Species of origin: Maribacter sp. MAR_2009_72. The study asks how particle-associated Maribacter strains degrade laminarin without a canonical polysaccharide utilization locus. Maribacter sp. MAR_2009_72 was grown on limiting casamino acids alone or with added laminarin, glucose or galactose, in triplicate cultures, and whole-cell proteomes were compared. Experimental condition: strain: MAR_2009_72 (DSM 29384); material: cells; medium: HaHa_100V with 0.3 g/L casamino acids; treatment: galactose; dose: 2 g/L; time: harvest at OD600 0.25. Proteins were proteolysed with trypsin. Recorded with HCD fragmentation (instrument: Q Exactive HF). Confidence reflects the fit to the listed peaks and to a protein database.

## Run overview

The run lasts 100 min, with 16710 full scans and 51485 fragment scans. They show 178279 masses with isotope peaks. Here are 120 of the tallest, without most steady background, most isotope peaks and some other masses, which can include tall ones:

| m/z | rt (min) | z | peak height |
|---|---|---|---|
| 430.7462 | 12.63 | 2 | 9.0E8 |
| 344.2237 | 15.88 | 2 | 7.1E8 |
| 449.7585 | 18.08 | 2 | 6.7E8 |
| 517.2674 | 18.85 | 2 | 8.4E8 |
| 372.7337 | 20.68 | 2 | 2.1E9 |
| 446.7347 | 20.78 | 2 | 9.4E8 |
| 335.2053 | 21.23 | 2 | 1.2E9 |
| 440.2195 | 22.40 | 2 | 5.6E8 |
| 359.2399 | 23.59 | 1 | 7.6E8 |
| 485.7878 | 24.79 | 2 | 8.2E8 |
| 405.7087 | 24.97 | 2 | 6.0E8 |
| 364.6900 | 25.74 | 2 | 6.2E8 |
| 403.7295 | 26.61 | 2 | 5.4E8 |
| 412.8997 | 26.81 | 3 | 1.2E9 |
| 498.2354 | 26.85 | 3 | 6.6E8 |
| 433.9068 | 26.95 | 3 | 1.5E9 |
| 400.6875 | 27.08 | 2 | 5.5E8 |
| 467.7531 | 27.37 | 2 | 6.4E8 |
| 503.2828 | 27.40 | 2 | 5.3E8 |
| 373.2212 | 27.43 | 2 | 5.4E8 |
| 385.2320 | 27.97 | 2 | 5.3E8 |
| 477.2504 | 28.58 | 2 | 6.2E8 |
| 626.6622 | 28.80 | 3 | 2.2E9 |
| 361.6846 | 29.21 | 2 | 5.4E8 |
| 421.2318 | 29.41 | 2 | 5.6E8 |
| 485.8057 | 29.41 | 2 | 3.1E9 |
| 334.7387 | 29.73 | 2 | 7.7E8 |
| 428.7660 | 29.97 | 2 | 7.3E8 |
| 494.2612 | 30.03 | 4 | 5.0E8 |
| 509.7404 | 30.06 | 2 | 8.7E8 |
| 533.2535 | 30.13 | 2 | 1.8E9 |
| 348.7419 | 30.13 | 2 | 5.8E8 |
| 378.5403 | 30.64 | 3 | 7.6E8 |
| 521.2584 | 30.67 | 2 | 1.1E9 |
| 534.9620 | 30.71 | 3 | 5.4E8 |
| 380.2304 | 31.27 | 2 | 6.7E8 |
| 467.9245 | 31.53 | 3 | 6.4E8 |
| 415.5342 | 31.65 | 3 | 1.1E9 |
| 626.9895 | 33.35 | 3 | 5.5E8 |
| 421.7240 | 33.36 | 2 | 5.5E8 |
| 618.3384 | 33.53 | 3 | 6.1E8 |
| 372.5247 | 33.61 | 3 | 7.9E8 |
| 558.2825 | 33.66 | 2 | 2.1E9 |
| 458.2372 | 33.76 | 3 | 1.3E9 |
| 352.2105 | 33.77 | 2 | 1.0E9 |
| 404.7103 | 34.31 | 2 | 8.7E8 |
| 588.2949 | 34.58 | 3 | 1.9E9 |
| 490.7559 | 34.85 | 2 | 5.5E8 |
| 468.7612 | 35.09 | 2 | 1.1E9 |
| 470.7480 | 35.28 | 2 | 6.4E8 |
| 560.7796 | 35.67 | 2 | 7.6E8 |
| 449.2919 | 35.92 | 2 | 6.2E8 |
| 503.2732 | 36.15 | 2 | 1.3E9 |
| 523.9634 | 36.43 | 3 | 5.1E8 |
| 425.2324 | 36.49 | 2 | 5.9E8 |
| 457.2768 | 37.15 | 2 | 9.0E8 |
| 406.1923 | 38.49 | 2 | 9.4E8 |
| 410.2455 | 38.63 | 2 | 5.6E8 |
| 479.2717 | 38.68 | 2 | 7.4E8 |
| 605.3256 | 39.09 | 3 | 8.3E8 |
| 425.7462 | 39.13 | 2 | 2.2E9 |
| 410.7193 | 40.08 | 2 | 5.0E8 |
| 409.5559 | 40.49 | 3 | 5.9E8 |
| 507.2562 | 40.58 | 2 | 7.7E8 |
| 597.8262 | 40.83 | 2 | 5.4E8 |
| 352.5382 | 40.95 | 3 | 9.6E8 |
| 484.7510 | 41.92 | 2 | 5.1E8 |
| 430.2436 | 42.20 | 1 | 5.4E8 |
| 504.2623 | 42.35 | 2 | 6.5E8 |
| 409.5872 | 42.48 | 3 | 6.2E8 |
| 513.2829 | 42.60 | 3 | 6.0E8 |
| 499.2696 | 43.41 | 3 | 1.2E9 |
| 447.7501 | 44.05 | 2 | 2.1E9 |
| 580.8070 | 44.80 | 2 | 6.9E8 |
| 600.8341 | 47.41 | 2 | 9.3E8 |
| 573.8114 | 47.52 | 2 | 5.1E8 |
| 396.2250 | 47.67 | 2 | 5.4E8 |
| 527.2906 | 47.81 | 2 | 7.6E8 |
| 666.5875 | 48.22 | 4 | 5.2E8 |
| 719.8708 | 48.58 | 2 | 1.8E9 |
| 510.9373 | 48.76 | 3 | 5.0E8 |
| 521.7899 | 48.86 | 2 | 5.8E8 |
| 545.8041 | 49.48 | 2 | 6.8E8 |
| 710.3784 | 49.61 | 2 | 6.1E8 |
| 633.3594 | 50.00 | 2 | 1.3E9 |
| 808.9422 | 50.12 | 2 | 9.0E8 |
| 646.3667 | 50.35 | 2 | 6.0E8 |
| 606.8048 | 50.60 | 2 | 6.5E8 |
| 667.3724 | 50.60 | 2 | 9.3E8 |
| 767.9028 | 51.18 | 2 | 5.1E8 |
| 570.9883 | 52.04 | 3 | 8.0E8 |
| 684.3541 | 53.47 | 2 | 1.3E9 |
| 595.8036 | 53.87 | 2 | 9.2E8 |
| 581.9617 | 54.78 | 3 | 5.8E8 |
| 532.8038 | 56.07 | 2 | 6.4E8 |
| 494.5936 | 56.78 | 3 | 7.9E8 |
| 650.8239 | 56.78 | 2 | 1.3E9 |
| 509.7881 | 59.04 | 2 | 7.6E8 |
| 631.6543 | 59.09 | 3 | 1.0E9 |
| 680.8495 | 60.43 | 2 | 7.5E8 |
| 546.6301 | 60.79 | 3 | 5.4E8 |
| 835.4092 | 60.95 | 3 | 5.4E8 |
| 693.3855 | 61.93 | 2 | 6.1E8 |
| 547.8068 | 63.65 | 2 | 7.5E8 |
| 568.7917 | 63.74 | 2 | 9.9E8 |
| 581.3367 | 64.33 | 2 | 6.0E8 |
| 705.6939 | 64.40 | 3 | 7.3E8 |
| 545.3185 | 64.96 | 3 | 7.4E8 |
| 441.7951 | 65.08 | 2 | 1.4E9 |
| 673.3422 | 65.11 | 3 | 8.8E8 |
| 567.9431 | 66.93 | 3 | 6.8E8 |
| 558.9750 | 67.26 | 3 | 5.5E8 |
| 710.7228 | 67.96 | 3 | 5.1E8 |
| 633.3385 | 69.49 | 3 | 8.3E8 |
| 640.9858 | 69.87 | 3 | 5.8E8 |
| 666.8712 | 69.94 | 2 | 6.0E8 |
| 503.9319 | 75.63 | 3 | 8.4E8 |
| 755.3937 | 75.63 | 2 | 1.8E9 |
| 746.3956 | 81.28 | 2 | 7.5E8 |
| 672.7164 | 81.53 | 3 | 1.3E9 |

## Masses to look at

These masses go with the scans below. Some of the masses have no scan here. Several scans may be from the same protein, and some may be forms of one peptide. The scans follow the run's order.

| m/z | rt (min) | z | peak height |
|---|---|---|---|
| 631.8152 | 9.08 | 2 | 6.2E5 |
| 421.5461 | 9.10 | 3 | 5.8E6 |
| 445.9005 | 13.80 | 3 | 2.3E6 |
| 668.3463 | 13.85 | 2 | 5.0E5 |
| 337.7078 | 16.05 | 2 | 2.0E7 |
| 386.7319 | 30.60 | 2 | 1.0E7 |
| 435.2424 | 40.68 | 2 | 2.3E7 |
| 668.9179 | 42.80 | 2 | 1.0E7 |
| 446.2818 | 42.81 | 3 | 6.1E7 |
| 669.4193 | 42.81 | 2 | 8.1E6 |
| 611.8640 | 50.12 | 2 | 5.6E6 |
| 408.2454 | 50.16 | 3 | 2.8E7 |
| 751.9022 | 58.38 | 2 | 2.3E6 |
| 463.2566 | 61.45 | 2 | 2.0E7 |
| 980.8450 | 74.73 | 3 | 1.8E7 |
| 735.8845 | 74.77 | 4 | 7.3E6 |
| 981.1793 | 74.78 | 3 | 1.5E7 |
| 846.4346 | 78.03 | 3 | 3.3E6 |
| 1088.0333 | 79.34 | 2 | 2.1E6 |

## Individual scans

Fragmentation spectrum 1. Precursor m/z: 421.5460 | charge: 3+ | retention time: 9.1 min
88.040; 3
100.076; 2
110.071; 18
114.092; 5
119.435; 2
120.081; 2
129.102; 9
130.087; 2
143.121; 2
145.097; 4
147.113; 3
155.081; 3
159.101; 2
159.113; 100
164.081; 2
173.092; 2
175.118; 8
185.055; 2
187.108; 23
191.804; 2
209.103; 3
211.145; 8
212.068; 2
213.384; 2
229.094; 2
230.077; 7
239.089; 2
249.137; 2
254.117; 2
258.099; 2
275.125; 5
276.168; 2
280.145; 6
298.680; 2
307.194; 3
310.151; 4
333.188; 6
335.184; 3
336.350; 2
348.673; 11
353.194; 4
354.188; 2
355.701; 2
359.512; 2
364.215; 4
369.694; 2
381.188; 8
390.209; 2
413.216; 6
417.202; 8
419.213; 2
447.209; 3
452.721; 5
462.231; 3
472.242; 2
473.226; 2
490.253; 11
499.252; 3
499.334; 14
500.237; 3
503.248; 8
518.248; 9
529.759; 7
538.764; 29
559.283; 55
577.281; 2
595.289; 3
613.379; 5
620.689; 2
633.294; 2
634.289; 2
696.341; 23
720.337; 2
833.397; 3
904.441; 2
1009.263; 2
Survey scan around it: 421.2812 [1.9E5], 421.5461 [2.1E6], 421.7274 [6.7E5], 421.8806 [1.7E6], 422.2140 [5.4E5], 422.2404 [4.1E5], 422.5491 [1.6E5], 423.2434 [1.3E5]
Interpreted peaks:
110.071	H immonium
145.097	AT-CO internal
155.081	AT-H2O internal
159.113	a2+
173.092	AT internal
175.118	y1+
187.108	b2+
209.103	AH internal
275.125	HH internal
280.145	y5++
310.151	TAH internal
333.188	y3+
348.673	y6++
359.512	y10+++
381.188	ATAH internal
417.202	y7++
447.209	TAHH internal
452.721	y8++
462.231	y4+
503.248	y9++
529.759	y10-H2O++
538.764	y10++
559.283	y5+
696.341	y6+
833.397	y7+
904.441	y8+
Potential peptides:
1. SVATAHHPETGR [0.99]

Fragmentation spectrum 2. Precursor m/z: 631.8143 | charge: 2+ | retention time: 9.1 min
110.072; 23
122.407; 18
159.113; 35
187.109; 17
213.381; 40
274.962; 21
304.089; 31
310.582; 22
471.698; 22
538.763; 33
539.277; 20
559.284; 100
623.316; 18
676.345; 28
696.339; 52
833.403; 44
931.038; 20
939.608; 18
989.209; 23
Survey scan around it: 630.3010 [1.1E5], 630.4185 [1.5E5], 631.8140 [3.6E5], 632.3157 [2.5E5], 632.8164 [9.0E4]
The same neutral mass as scan 1, in a different charge state and at about the same time. Recurring here: that scan's b2+, y5+, y6+, y7+ and y10++.
Interpreted peaks:
110.072	H immonium
159.113	a2+
187.109	b2+
538.763	y10++
559.284	y5+
696.339	y6+
833.403	y7+
Potential peptides:
1. SVATAHHPETGR [0.90]

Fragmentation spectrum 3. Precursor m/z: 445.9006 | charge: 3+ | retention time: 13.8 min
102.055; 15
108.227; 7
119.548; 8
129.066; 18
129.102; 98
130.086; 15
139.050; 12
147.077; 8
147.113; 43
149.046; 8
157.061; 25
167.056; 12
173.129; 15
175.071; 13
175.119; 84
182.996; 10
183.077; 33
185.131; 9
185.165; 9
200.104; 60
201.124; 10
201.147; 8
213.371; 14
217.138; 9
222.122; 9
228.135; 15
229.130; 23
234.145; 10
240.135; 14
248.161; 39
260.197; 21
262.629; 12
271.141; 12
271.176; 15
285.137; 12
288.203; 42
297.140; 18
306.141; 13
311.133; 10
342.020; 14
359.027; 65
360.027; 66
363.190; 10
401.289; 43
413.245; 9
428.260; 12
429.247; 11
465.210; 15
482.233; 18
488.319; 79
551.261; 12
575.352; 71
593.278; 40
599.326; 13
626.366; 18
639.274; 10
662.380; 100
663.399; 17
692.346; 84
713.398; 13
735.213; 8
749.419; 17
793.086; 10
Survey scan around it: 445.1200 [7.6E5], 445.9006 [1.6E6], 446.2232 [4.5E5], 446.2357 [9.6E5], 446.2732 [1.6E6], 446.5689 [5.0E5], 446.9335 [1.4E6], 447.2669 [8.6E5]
Interpreted peaks:
102.055	a1+
175.119	y1+
201.147	y3++
240.135	b2-H2O+
271.176	y2-NH3+
285.137	b5-H2O++
288.203	y2+
401.289	y3+
482.233	b4-H2O+
488.319	y4+
575.352	y5+
662.380	y6+
749.419	y7+
Potential peptides:
1. EKQNSSSSSIIR [0.99]

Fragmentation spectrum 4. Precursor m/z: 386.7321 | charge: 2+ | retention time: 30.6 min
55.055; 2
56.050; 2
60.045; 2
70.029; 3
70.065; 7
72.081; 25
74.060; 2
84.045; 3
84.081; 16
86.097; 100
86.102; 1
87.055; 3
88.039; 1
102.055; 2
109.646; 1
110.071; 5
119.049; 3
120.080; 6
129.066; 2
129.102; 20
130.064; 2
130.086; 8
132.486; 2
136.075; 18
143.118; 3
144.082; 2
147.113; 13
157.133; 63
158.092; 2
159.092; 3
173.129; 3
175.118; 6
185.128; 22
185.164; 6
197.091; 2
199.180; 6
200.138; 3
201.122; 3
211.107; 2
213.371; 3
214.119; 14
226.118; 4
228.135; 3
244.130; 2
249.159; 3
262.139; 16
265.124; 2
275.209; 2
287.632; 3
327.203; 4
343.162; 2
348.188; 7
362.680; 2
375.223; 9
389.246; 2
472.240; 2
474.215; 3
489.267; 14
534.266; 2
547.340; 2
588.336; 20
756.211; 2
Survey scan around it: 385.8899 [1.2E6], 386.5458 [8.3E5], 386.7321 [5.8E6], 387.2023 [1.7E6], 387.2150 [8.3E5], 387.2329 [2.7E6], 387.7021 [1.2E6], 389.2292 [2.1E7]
Interpreted peaks:
72.081	V immonium
84.081	K-NH3 immonium
86.097	L/I immonium
87.055	N immonium
88.039	D immonium
129.102	y1-H2O+
130.086	y1-NH3+
147.113	y1+
157.133	a2+
185.128	b2+
200.138	NI-CO internal
214.119	VN internal
228.135	NI internal
244.130	y2-H2O+
262.139	y2+
327.203	LVN internal
343.162	NID internal
375.223	y3+
472.240	y4-NH3+
489.267	y4+
588.336	y5+
Potential peptides:
1. ALVNIDK [0.90]

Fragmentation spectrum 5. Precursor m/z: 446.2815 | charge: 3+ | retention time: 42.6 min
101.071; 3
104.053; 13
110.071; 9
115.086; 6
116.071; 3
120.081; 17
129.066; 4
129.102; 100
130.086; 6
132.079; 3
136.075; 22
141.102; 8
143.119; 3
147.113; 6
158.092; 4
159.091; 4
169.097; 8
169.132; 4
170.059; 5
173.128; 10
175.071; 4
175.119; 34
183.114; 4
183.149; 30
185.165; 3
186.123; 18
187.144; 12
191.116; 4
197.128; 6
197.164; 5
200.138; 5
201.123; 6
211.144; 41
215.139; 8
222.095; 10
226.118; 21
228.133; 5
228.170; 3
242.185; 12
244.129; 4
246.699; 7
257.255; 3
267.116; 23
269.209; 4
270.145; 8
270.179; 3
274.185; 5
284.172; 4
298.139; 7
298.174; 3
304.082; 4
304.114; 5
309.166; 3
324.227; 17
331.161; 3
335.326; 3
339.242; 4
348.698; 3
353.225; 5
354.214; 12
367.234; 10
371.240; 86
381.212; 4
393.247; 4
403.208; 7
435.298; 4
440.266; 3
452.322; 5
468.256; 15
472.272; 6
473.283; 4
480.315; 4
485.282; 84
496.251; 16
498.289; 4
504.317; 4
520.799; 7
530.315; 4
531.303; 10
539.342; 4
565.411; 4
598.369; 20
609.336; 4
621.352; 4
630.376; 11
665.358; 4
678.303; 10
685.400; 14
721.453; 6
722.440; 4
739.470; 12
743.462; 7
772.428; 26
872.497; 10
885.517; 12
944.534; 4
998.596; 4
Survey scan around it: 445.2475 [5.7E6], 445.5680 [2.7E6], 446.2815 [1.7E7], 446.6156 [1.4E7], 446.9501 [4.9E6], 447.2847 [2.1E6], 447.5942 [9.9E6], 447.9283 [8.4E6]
Interpreted peaks:
158.092	y1-NH3+
175.119	y1+
186.123	y3++
242.185	b2+
274.185	y2+
324.227	PLI internal
339.242	b3+
354.214	y3-NH3+
371.240	y3+
435.298	b4-NH3+
452.322	b4+
468.256	y4-NH3+
485.282	y4+
498.289	PLISS internal
565.411	b5+
598.369	y5+
685.400	y6+
721.453	b7-H2O+
722.440	b7-NH3+
739.470	b7+
772.428	y7+
885.517	y8+
998.596	y9+
Potential peptides:
1. LKPLISSLNPVR [0.98]
Probably mixed in: MYPAELVKPMR (3+, m/z 445.57): y4+ 531.303, y5+ 630.376, y6+ 743.462, y7+ 872.497

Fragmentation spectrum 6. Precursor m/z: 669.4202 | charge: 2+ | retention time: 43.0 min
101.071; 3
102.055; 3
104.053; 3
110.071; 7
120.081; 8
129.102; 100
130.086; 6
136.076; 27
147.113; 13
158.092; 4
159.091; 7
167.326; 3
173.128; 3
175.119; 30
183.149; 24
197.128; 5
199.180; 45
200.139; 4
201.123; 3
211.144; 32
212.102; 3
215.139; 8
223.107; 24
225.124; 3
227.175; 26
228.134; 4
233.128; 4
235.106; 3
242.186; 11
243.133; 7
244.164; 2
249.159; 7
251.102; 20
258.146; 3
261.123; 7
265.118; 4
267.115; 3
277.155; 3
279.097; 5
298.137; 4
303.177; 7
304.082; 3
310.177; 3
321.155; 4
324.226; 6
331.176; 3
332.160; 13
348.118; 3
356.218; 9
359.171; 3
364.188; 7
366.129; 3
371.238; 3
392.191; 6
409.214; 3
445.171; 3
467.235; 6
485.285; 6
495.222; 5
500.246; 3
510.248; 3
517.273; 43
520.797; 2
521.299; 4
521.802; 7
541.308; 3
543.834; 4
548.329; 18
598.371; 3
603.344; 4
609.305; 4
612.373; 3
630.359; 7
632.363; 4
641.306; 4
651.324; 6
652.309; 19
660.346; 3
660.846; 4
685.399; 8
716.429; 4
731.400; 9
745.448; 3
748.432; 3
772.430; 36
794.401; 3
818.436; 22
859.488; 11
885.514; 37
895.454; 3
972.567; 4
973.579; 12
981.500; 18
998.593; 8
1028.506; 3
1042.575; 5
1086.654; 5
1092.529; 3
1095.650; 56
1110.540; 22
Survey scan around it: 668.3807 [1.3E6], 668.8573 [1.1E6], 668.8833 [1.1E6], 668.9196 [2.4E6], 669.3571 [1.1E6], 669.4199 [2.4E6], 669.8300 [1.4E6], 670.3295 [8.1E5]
Interpreted peaks:
158.092	y1-NH3+
175.119	y1+
242.186	b2+
324.226	PLI internal
371.238	y3+
485.285	y4+
548.329	y10++
598.371	y5+
612.373	y11++
685.399	y6+
772.430	y7+
885.514	y8+
998.593	y9+
1095.650	y10+
Potential peptides:
1. LKPLISSLNPVR at M+1 [0.99]

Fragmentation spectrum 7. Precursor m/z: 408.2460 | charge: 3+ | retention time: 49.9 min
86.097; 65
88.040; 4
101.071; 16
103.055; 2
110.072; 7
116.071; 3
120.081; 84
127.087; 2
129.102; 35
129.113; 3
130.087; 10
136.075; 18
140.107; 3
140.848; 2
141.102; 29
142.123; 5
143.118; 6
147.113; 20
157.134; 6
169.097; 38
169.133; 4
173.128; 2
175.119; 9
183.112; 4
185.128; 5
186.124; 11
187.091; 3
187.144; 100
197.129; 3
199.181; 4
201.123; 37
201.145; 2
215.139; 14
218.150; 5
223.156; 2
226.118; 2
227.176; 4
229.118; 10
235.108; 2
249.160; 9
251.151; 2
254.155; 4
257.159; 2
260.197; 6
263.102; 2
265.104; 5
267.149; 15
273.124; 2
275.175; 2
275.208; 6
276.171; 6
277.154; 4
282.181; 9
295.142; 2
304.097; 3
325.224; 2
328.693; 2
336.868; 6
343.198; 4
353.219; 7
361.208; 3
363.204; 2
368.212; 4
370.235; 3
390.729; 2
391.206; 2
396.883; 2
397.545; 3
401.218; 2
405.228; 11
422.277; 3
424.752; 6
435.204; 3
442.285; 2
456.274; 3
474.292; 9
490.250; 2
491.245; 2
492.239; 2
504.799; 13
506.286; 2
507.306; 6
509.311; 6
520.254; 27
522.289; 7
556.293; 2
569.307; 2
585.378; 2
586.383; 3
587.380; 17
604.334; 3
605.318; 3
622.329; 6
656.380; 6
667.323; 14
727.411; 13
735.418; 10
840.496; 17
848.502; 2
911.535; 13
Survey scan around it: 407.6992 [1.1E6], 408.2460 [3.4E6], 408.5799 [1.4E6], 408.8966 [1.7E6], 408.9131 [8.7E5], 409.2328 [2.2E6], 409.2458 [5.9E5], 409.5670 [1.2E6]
Interpreted peaks:
86.097	L/I immonium
120.081	F immonium
129.102	y1-H2O+
130.087	y1-NH3+
141.102	PA-CO internal
147.113	y1+
157.134	AL-CO internal
169.097	PA internal
185.128	AL internal
187.144	a2+
197.129	b2-H2O+
215.139	b2+
235.108	FS internal
275.208	y2+
276.171	FK internal
282.181	IPA internal
328.693	y5++
336.868	y9+++
353.219	PALA internal
363.204	SFK internal
422.277	y3+
456.274	y8++
504.799	y9++
509.311	y4+
656.380	y5+
727.411	y6+
840.496	y7+
911.535	y8+
Potential peptides:
1. TIPALAFSFKK [0.99]

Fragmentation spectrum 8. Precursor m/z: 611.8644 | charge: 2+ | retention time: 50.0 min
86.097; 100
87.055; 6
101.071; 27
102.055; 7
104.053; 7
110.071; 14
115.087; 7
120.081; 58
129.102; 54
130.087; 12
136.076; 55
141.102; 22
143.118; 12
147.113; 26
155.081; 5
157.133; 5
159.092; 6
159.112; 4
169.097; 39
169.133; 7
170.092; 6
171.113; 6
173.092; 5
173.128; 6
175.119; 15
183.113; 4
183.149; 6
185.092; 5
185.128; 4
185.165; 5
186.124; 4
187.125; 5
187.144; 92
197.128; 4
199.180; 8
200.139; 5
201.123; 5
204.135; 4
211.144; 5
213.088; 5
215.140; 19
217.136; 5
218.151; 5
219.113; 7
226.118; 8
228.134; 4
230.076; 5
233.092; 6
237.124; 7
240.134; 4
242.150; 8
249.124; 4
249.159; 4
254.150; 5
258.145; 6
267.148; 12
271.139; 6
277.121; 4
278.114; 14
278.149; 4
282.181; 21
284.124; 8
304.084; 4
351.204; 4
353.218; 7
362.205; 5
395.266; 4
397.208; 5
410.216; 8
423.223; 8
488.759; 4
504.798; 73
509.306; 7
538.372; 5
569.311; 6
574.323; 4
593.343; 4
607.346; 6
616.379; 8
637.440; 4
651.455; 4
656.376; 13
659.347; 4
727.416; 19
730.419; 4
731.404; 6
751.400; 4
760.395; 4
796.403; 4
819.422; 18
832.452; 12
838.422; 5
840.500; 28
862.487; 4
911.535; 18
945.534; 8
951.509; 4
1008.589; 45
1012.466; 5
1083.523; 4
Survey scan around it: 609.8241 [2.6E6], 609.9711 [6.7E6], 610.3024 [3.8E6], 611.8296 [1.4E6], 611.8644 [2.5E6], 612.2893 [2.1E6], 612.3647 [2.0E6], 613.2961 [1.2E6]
The same neutral mass as scan 7, at another charge and at about the same time. Shared peaks include that scan's b2+, y1+, y4+, y5+, y6+, y7+, y8+ and y9++.
Interpreted peaks:
86.097	L/I immonium
120.081	F immonium
129.102	y1-H2O+
130.087	y1-NH3+
141.102	PA-CO internal
147.113	y1+
157.133	AL-CO internal
169.097	PA internal
183.149	IP-CO internal
185.128	AL internal
187.144	a2+
197.128	b2-H2O+
211.144	IP internal
215.140	b2+
219.113	AF internal
282.181	IPA internal
353.218	PALA internal
395.266	IPAL internal
504.798	y9++
509.306	y4+
656.376	y5+
727.416	y6+
840.500	y7+
911.535	y8+
1008.589	y9+
Potential peptides:
1. TIPALAFSFKK [0.99]

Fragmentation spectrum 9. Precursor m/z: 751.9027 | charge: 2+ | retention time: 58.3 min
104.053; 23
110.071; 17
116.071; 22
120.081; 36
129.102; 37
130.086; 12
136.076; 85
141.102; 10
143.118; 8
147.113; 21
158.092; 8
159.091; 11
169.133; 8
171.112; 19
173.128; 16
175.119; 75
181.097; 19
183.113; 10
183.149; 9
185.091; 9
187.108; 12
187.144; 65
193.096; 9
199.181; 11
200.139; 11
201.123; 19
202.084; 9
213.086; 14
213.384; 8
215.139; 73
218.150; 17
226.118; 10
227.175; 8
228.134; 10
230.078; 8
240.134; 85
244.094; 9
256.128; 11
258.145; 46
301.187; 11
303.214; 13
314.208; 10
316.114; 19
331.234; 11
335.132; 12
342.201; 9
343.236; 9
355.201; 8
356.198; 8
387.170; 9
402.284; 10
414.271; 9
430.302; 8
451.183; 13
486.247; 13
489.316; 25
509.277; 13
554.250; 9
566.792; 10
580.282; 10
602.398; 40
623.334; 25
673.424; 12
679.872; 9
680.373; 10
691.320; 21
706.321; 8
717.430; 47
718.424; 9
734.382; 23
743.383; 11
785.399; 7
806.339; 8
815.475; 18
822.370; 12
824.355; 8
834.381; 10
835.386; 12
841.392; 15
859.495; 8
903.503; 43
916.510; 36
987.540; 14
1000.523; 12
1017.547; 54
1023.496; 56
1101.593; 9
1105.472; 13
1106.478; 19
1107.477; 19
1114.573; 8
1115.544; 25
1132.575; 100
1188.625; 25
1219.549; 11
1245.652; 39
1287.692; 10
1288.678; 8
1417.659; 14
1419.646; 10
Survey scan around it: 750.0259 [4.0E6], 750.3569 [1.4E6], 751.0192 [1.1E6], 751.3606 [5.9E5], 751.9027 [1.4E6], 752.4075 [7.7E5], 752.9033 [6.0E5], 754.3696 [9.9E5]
Interpreted peaks:
129.102	y1-H2O+
130.086	y1-NH3+
147.113	y1+
200.139	y2-H2O+
201.123	y2-NH3+
218.150	y2+
314.208	b3+
331.234	y3+
486.247	b5+
509.277	y10++
566.792	y11++
743.383	p-NH3++
903.503	y9+
1000.523	y10-NH3+
1017.547	y10+
1114.573	y11-H2O+
1115.544	y11-NH3+
1132.575	y11+
Potential peptides:
1. LVTGDNSETAIAIAK [0.70]
2. another sequence or form [0.30]

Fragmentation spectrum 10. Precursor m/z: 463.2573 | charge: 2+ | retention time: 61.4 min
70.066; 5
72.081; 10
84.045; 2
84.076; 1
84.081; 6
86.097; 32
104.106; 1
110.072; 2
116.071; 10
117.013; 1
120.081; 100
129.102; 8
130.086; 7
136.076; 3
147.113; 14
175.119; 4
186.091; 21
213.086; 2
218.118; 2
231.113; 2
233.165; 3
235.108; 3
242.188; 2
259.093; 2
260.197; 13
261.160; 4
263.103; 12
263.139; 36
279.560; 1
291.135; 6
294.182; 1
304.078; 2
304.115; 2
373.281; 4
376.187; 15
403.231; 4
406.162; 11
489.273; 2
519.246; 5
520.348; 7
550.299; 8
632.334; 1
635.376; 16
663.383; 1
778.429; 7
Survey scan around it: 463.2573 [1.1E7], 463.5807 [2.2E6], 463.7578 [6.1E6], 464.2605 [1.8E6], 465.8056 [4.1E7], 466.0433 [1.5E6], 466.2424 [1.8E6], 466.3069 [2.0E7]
Interpreted peaks:
84.081	K-NH3 immonium
86.097	L/I immonium
120.081	F immonium
129.102	y1-H2O+
130.086	y1-NH3+
147.113	y1+
233.165	FL-CO internal
235.108	DF-CO internal
242.188	y2-H2O+
259.093	E(+14.02)D internal
260.197	y2+
261.160	FL internal
263.103	DF internal
263.139	a2+
291.135	b2+
373.281	y3+
376.187	DFL internal
406.162	b3+
489.273	DFLI internal
519.246	E(+14.02)DFL internal
520.348	y4+
635.376	y5+
778.429	y6+
Potential peptides:
1. FE(+14.02)DFLIK [0.90]

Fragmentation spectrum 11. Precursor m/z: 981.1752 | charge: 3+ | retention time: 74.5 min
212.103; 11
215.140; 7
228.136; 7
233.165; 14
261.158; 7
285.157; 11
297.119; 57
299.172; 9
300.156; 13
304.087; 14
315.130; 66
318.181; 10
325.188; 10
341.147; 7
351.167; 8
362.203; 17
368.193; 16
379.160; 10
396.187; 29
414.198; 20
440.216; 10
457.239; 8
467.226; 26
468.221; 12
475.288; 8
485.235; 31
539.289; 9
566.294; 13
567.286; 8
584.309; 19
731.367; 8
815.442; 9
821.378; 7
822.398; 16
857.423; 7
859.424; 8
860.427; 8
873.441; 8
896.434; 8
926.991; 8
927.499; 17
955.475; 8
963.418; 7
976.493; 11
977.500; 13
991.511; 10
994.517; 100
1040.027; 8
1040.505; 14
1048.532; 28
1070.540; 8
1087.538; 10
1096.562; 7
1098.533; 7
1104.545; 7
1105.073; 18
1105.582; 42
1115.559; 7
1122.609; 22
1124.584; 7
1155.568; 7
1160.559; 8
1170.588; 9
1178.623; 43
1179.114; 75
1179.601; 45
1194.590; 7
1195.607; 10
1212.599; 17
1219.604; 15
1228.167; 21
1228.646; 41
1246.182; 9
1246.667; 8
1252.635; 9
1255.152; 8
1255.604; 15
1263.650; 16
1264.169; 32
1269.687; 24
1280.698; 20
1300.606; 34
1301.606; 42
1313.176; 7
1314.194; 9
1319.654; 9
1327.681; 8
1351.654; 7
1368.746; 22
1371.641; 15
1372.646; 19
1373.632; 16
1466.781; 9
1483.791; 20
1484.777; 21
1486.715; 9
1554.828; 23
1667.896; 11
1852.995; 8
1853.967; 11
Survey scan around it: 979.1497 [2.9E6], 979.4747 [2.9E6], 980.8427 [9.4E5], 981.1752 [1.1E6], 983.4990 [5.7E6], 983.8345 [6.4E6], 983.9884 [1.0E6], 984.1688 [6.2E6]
Interpreted peaks:
215.140	TL internal
228.136	QV internal
233.165	FI-CO internal
261.158	FI internal
285.157	GQV internal
297.119	b3-H2O+
299.172	QVA internal
300.156	LAD internal
315.130	b3+
318.181	AVF internal
362.203	y3+
396.187	b4-H2O+
414.198	b4+
457.239	a5+
467.226	b5-H2O+
475.288	y4+
485.235	b5+
566.294	b6-H2O+
567.286	b6-NH3+
584.309	b6+
731.367	b7+
926.991	y17++
927.499	y17++ isotope
976.493	y9-H2O+
977.500	y9-NH3+
991.511	y18++
994.517	y9+
1040.027	y19-NH3++
1048.532	y19++
1087.538	b10+
1096.562	y20-NH3++
1105.073	y20++
1105.582	y10-NH3+
1122.609	y10+
1178.623	y21++
1228.167	y22++
1252.635	y11-NH3+
1255.152	y23-NH3++
1255.604	b12-NH3+
1263.650	y23++
1269.687	y11+
1313.176	y24++
1368.746	y12+
1483.791	y13+
1554.828	y14+
1667.896	y15+
1852.995	y17+
Potential peptides:
1. EGQVAVFINEGQLADVFKPGTYTLNTK at M+2 [0.95]

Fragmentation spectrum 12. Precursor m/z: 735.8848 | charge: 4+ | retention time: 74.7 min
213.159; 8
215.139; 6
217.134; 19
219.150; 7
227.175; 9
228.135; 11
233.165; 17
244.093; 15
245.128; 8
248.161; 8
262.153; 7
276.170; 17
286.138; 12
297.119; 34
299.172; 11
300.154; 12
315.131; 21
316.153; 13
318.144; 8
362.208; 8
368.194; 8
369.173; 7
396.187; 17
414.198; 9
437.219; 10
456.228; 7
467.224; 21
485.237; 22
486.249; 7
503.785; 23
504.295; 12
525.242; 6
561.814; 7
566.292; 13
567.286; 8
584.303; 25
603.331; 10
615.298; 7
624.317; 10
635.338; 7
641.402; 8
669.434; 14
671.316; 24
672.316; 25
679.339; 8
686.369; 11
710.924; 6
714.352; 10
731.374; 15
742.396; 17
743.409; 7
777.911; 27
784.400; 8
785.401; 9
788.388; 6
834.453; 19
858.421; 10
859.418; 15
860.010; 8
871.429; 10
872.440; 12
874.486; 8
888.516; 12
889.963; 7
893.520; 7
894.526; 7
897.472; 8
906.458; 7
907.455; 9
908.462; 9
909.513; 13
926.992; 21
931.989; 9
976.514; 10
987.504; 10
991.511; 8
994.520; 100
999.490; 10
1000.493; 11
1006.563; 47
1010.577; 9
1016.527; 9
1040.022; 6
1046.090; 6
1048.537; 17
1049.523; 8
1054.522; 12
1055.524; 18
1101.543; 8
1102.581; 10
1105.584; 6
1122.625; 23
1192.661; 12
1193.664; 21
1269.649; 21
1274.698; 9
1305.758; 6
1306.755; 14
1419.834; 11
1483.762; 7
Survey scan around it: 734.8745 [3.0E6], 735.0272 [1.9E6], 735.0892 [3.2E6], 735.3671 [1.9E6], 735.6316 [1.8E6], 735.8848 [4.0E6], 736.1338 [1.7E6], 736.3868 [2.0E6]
Interpreted peaks:
248.161	y2+
286.138	ADV internal
297.119	b3-H2O+
299.172	QVA internal
300.154	LAD internal
315.131	b3+
362.208	y3+
396.187	b4-H2O+
414.198	b4+
467.224	b5-H2O+
485.237	b5+
561.814	y10++
566.292	b6-H2O+
567.286	b6-NH3+
584.303	b6+
635.338	y11++
714.352	b7-NH3+
731.374	b7+
742.396	y13++
777.911	y14++
834.453	y15++
889.963	y16-NH3++
897.472	y8+
926.992	y17++
976.514	y9-H2O+
991.511	y18++
994.520	y9+
1040.022	y19-NH3++
1048.537	y19++
1105.584	y10-NH3+
1122.625	y10+
1483.762	y13+
Potential peptides:
1. EGQVAVFINEGQLADVFKPGTYTLNTK at M+1 [0.98]

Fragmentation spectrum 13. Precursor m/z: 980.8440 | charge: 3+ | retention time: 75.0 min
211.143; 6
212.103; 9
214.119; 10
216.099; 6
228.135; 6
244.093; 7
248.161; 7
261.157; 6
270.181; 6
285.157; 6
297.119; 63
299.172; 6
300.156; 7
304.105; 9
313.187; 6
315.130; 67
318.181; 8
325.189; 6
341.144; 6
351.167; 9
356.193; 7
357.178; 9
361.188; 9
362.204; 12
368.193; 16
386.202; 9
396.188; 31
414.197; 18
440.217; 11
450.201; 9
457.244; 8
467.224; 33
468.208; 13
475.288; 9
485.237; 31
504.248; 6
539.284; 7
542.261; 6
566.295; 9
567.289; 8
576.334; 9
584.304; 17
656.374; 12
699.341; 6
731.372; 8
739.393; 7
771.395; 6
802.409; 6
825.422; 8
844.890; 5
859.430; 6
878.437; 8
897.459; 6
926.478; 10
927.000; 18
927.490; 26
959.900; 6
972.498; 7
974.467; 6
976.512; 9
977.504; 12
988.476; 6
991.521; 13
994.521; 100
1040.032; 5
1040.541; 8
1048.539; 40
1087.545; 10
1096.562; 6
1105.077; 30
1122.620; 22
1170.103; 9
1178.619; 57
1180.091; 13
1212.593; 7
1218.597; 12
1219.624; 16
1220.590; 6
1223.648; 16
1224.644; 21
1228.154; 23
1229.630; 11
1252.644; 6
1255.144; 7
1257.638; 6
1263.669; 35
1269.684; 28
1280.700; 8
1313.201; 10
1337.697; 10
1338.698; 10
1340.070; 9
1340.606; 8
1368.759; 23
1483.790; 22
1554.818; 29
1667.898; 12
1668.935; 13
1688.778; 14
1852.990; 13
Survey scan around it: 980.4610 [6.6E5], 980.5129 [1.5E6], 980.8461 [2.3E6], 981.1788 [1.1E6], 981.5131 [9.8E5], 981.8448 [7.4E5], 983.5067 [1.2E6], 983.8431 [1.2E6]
Interpreted peaks:
216.099	NT internal
228.135	QV internal
244.093	NE internal
248.161	y2+
270.181	VAV internal
285.157	GQV internal
297.119	b3-H2O+
299.172	QVA internal
300.156	LAD internal
313.187	QLA internal
315.130	b3+
318.181	AVF internal
356.193	GQVA internal
357.178	INE internal
362.204	y3+
386.202	a4+
396.188	b4-H2O+
414.197	b4+
457.244	a5+
467.224	b5-H2O+
468.208	b5-NH3+
475.288	y4+
485.237	b5+
504.248	FINE internal
566.295	b6-H2O+
576.334	y5+
584.304	b6+
731.372	b7+
739.393	y6+
897.459	y8+
927.000	y17++
976.512	y9-H2O+
977.504	y9-NH3+
991.521	y18++
994.521	y9+
1040.032	y19-NH3++
1040.541	y19-NH3++ isotope
1048.539	y19++
1087.545	b10+
1096.562	y20-NH3++
1105.077	y20++
1122.620	y10+
1170.103	y21-NH3++
1178.619	y21++
1219.624	y22-NH3++
1228.154	y22++
1252.644	y11-NH3+
1255.144	y23-NH3++
1263.669	y23++
1269.684	y11+
1313.201	y24++
1337.697	b25-H2O++
1368.759	y12+
1483.790	y13+
1554.818	y14+
1667.898	y15+
1852.990	y17+
Potential peptides:
1. EGQVAVFINEGQLADVFKPGTYTLNTK at M+1 [0.99]

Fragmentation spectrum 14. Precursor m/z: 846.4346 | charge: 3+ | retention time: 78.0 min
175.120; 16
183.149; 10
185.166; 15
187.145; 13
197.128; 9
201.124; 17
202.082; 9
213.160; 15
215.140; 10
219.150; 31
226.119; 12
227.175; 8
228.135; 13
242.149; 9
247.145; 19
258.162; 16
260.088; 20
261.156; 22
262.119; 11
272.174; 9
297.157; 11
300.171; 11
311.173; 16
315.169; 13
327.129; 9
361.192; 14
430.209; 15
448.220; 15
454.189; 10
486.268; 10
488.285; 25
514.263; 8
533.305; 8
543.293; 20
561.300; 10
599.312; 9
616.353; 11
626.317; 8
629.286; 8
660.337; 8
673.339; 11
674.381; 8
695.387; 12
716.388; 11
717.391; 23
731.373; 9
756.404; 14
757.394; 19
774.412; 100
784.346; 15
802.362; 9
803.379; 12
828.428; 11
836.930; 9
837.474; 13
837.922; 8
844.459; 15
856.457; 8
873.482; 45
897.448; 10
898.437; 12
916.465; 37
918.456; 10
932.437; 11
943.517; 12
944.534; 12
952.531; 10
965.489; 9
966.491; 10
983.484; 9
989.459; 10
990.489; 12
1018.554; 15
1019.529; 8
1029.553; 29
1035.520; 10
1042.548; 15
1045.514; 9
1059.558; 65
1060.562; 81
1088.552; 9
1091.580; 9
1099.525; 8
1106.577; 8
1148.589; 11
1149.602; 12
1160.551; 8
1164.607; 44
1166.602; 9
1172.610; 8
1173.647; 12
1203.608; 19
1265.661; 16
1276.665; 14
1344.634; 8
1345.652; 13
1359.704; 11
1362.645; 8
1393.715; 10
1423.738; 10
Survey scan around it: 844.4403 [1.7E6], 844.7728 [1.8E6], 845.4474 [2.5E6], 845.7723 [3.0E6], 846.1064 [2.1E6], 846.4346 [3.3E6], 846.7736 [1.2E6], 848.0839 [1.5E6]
Interpreted peaks:
219.150	a2+
228.135	GGL internal
247.145	b2+
261.156	y2+
297.157	NSI-H2O internal
315.169	NSI internal
361.192	b3+
430.209	b4-H2O+
448.220	b4+
488.285	y5+
543.293	b5-H2O+
561.300	b5+
599.312	y6-NH3+
674.381	b6+
717.391	y7+
756.404	y8-H2O+
757.394	y8-NH3+
774.412	y8+
856.457	y9-NH3+
873.482	y9+
1035.520	y19-NH3++
1042.548	y10-NH3+
1059.558	y10+
1060.562	y10+ isotope
1344.634	b12-H2O+
1362.645	b12+
Potential peptides:
1. FVNSIIQDTENTIWVGTQGGLNK at M+3 [0.65]
2. FVNSIIQ(+0.98)DTENTIWVGTQGGLNK at M+2 [0.20]
3. FVNSIIQDTEN(+0.98)TIWVGTQGGLNK at M+2 [0.10]

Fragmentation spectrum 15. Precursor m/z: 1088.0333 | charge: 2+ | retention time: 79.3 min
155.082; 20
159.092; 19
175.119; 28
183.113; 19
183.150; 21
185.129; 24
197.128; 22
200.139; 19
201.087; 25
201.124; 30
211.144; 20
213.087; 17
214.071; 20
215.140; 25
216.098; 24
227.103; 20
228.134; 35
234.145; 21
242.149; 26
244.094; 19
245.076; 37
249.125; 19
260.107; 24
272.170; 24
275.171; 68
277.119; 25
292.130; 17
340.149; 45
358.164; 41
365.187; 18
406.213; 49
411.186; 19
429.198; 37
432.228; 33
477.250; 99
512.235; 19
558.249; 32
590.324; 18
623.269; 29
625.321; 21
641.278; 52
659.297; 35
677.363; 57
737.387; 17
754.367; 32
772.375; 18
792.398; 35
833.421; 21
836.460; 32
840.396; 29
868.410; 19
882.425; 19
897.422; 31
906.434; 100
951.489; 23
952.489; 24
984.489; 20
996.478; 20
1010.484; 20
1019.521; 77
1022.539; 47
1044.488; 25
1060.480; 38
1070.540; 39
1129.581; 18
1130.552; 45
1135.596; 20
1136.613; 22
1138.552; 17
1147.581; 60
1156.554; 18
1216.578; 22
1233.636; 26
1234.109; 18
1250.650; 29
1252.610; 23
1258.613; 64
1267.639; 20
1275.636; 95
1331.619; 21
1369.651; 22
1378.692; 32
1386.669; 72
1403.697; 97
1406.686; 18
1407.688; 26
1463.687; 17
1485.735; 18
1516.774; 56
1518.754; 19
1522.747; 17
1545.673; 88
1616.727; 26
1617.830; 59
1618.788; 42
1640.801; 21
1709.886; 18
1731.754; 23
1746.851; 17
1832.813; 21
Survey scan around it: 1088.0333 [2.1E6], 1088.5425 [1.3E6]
Interpreted peaks:
185.129	LA internal
197.128	TL-H2O internal
200.139	y2-H2O+
201.087	AE internal
201.124	y2-NH3+
215.140	TL internal
228.134	IN internal
242.149	LQ internal
245.076	b2+
260.107	AMG internal
275.171	y3+
340.149	b3-H2O+
358.164	b3+
406.213	y4+
411.186	b4-H2O+
429.198	b4+
477.250	y5+
558.249	b5+
590.324	y6+
641.278	b6-H2O+
659.297	b6+
677.363	y7+
754.367	b7-H2O+
772.375	b7+
792.398	y8+
882.425	b8-H2O+
906.434	y9+
1010.484	b9-H2O+
1019.521	y10+
1129.581	y11-H2O+
1130.552	y11-NH3+
1138.552	b10-H2O+
1147.581	y11+
1156.554	b10+
1252.610	b11-NH3+
1258.613	y12-NH3+
1275.636	y12+
1386.669	y13-NH3+
1403.697	y13+
1516.774	y14+
1617.830	y15+
1746.851	y16+
Potential peptides:
1. EDLAETLQQQINDSIAMGAK [0.99]

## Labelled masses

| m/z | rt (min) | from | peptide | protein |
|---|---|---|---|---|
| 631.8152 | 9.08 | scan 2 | SVATAHHPETGR | - |
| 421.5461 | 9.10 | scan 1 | SVATAHHPETGR | - |
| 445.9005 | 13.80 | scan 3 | EKQNSSSSSIIR | - |
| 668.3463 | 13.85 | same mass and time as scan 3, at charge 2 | EKQNSSSSSIIR | - |
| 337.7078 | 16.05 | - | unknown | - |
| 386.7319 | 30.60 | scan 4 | ALVNIDK | - |
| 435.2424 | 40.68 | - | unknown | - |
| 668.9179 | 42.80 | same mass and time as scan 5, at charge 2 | LKPLISSLNPVR | - |
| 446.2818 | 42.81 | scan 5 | LKPLISSLNPVR | - |
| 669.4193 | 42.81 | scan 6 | LKPLISSLNPVR at M+1 | - |
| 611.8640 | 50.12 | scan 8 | TIPALAFSFKK | - |
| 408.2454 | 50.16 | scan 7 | TIPALAFSFKK | - |
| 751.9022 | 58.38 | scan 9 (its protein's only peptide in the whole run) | LVTGDNSETAIAIAK (uncertain) | Cation-translocating P-type ATPase (A0ABU7IU09), if the peptide is right (rests on one peptide) |
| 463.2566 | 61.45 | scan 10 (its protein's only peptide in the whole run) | FE(+14.02)DFLIK | bioA (rests on one peptide) |
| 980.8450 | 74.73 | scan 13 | EGQVAVFINEGQLADVFKPGTYTLNTK at M+1 | - |
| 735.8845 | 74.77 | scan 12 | EGQVAVFINEGQLADVFKPGTYTLNTK at M+1 | - |
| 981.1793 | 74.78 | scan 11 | EGQVAVFINEGQLADVFKPGTYTLNTK at M+2 | - |
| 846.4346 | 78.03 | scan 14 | FVNSIIQDTENTIWVGTQGGLNK at M+3 (uncertain) | - |
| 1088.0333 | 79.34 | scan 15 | EDLAETLQQQINDSIAMGAK | - |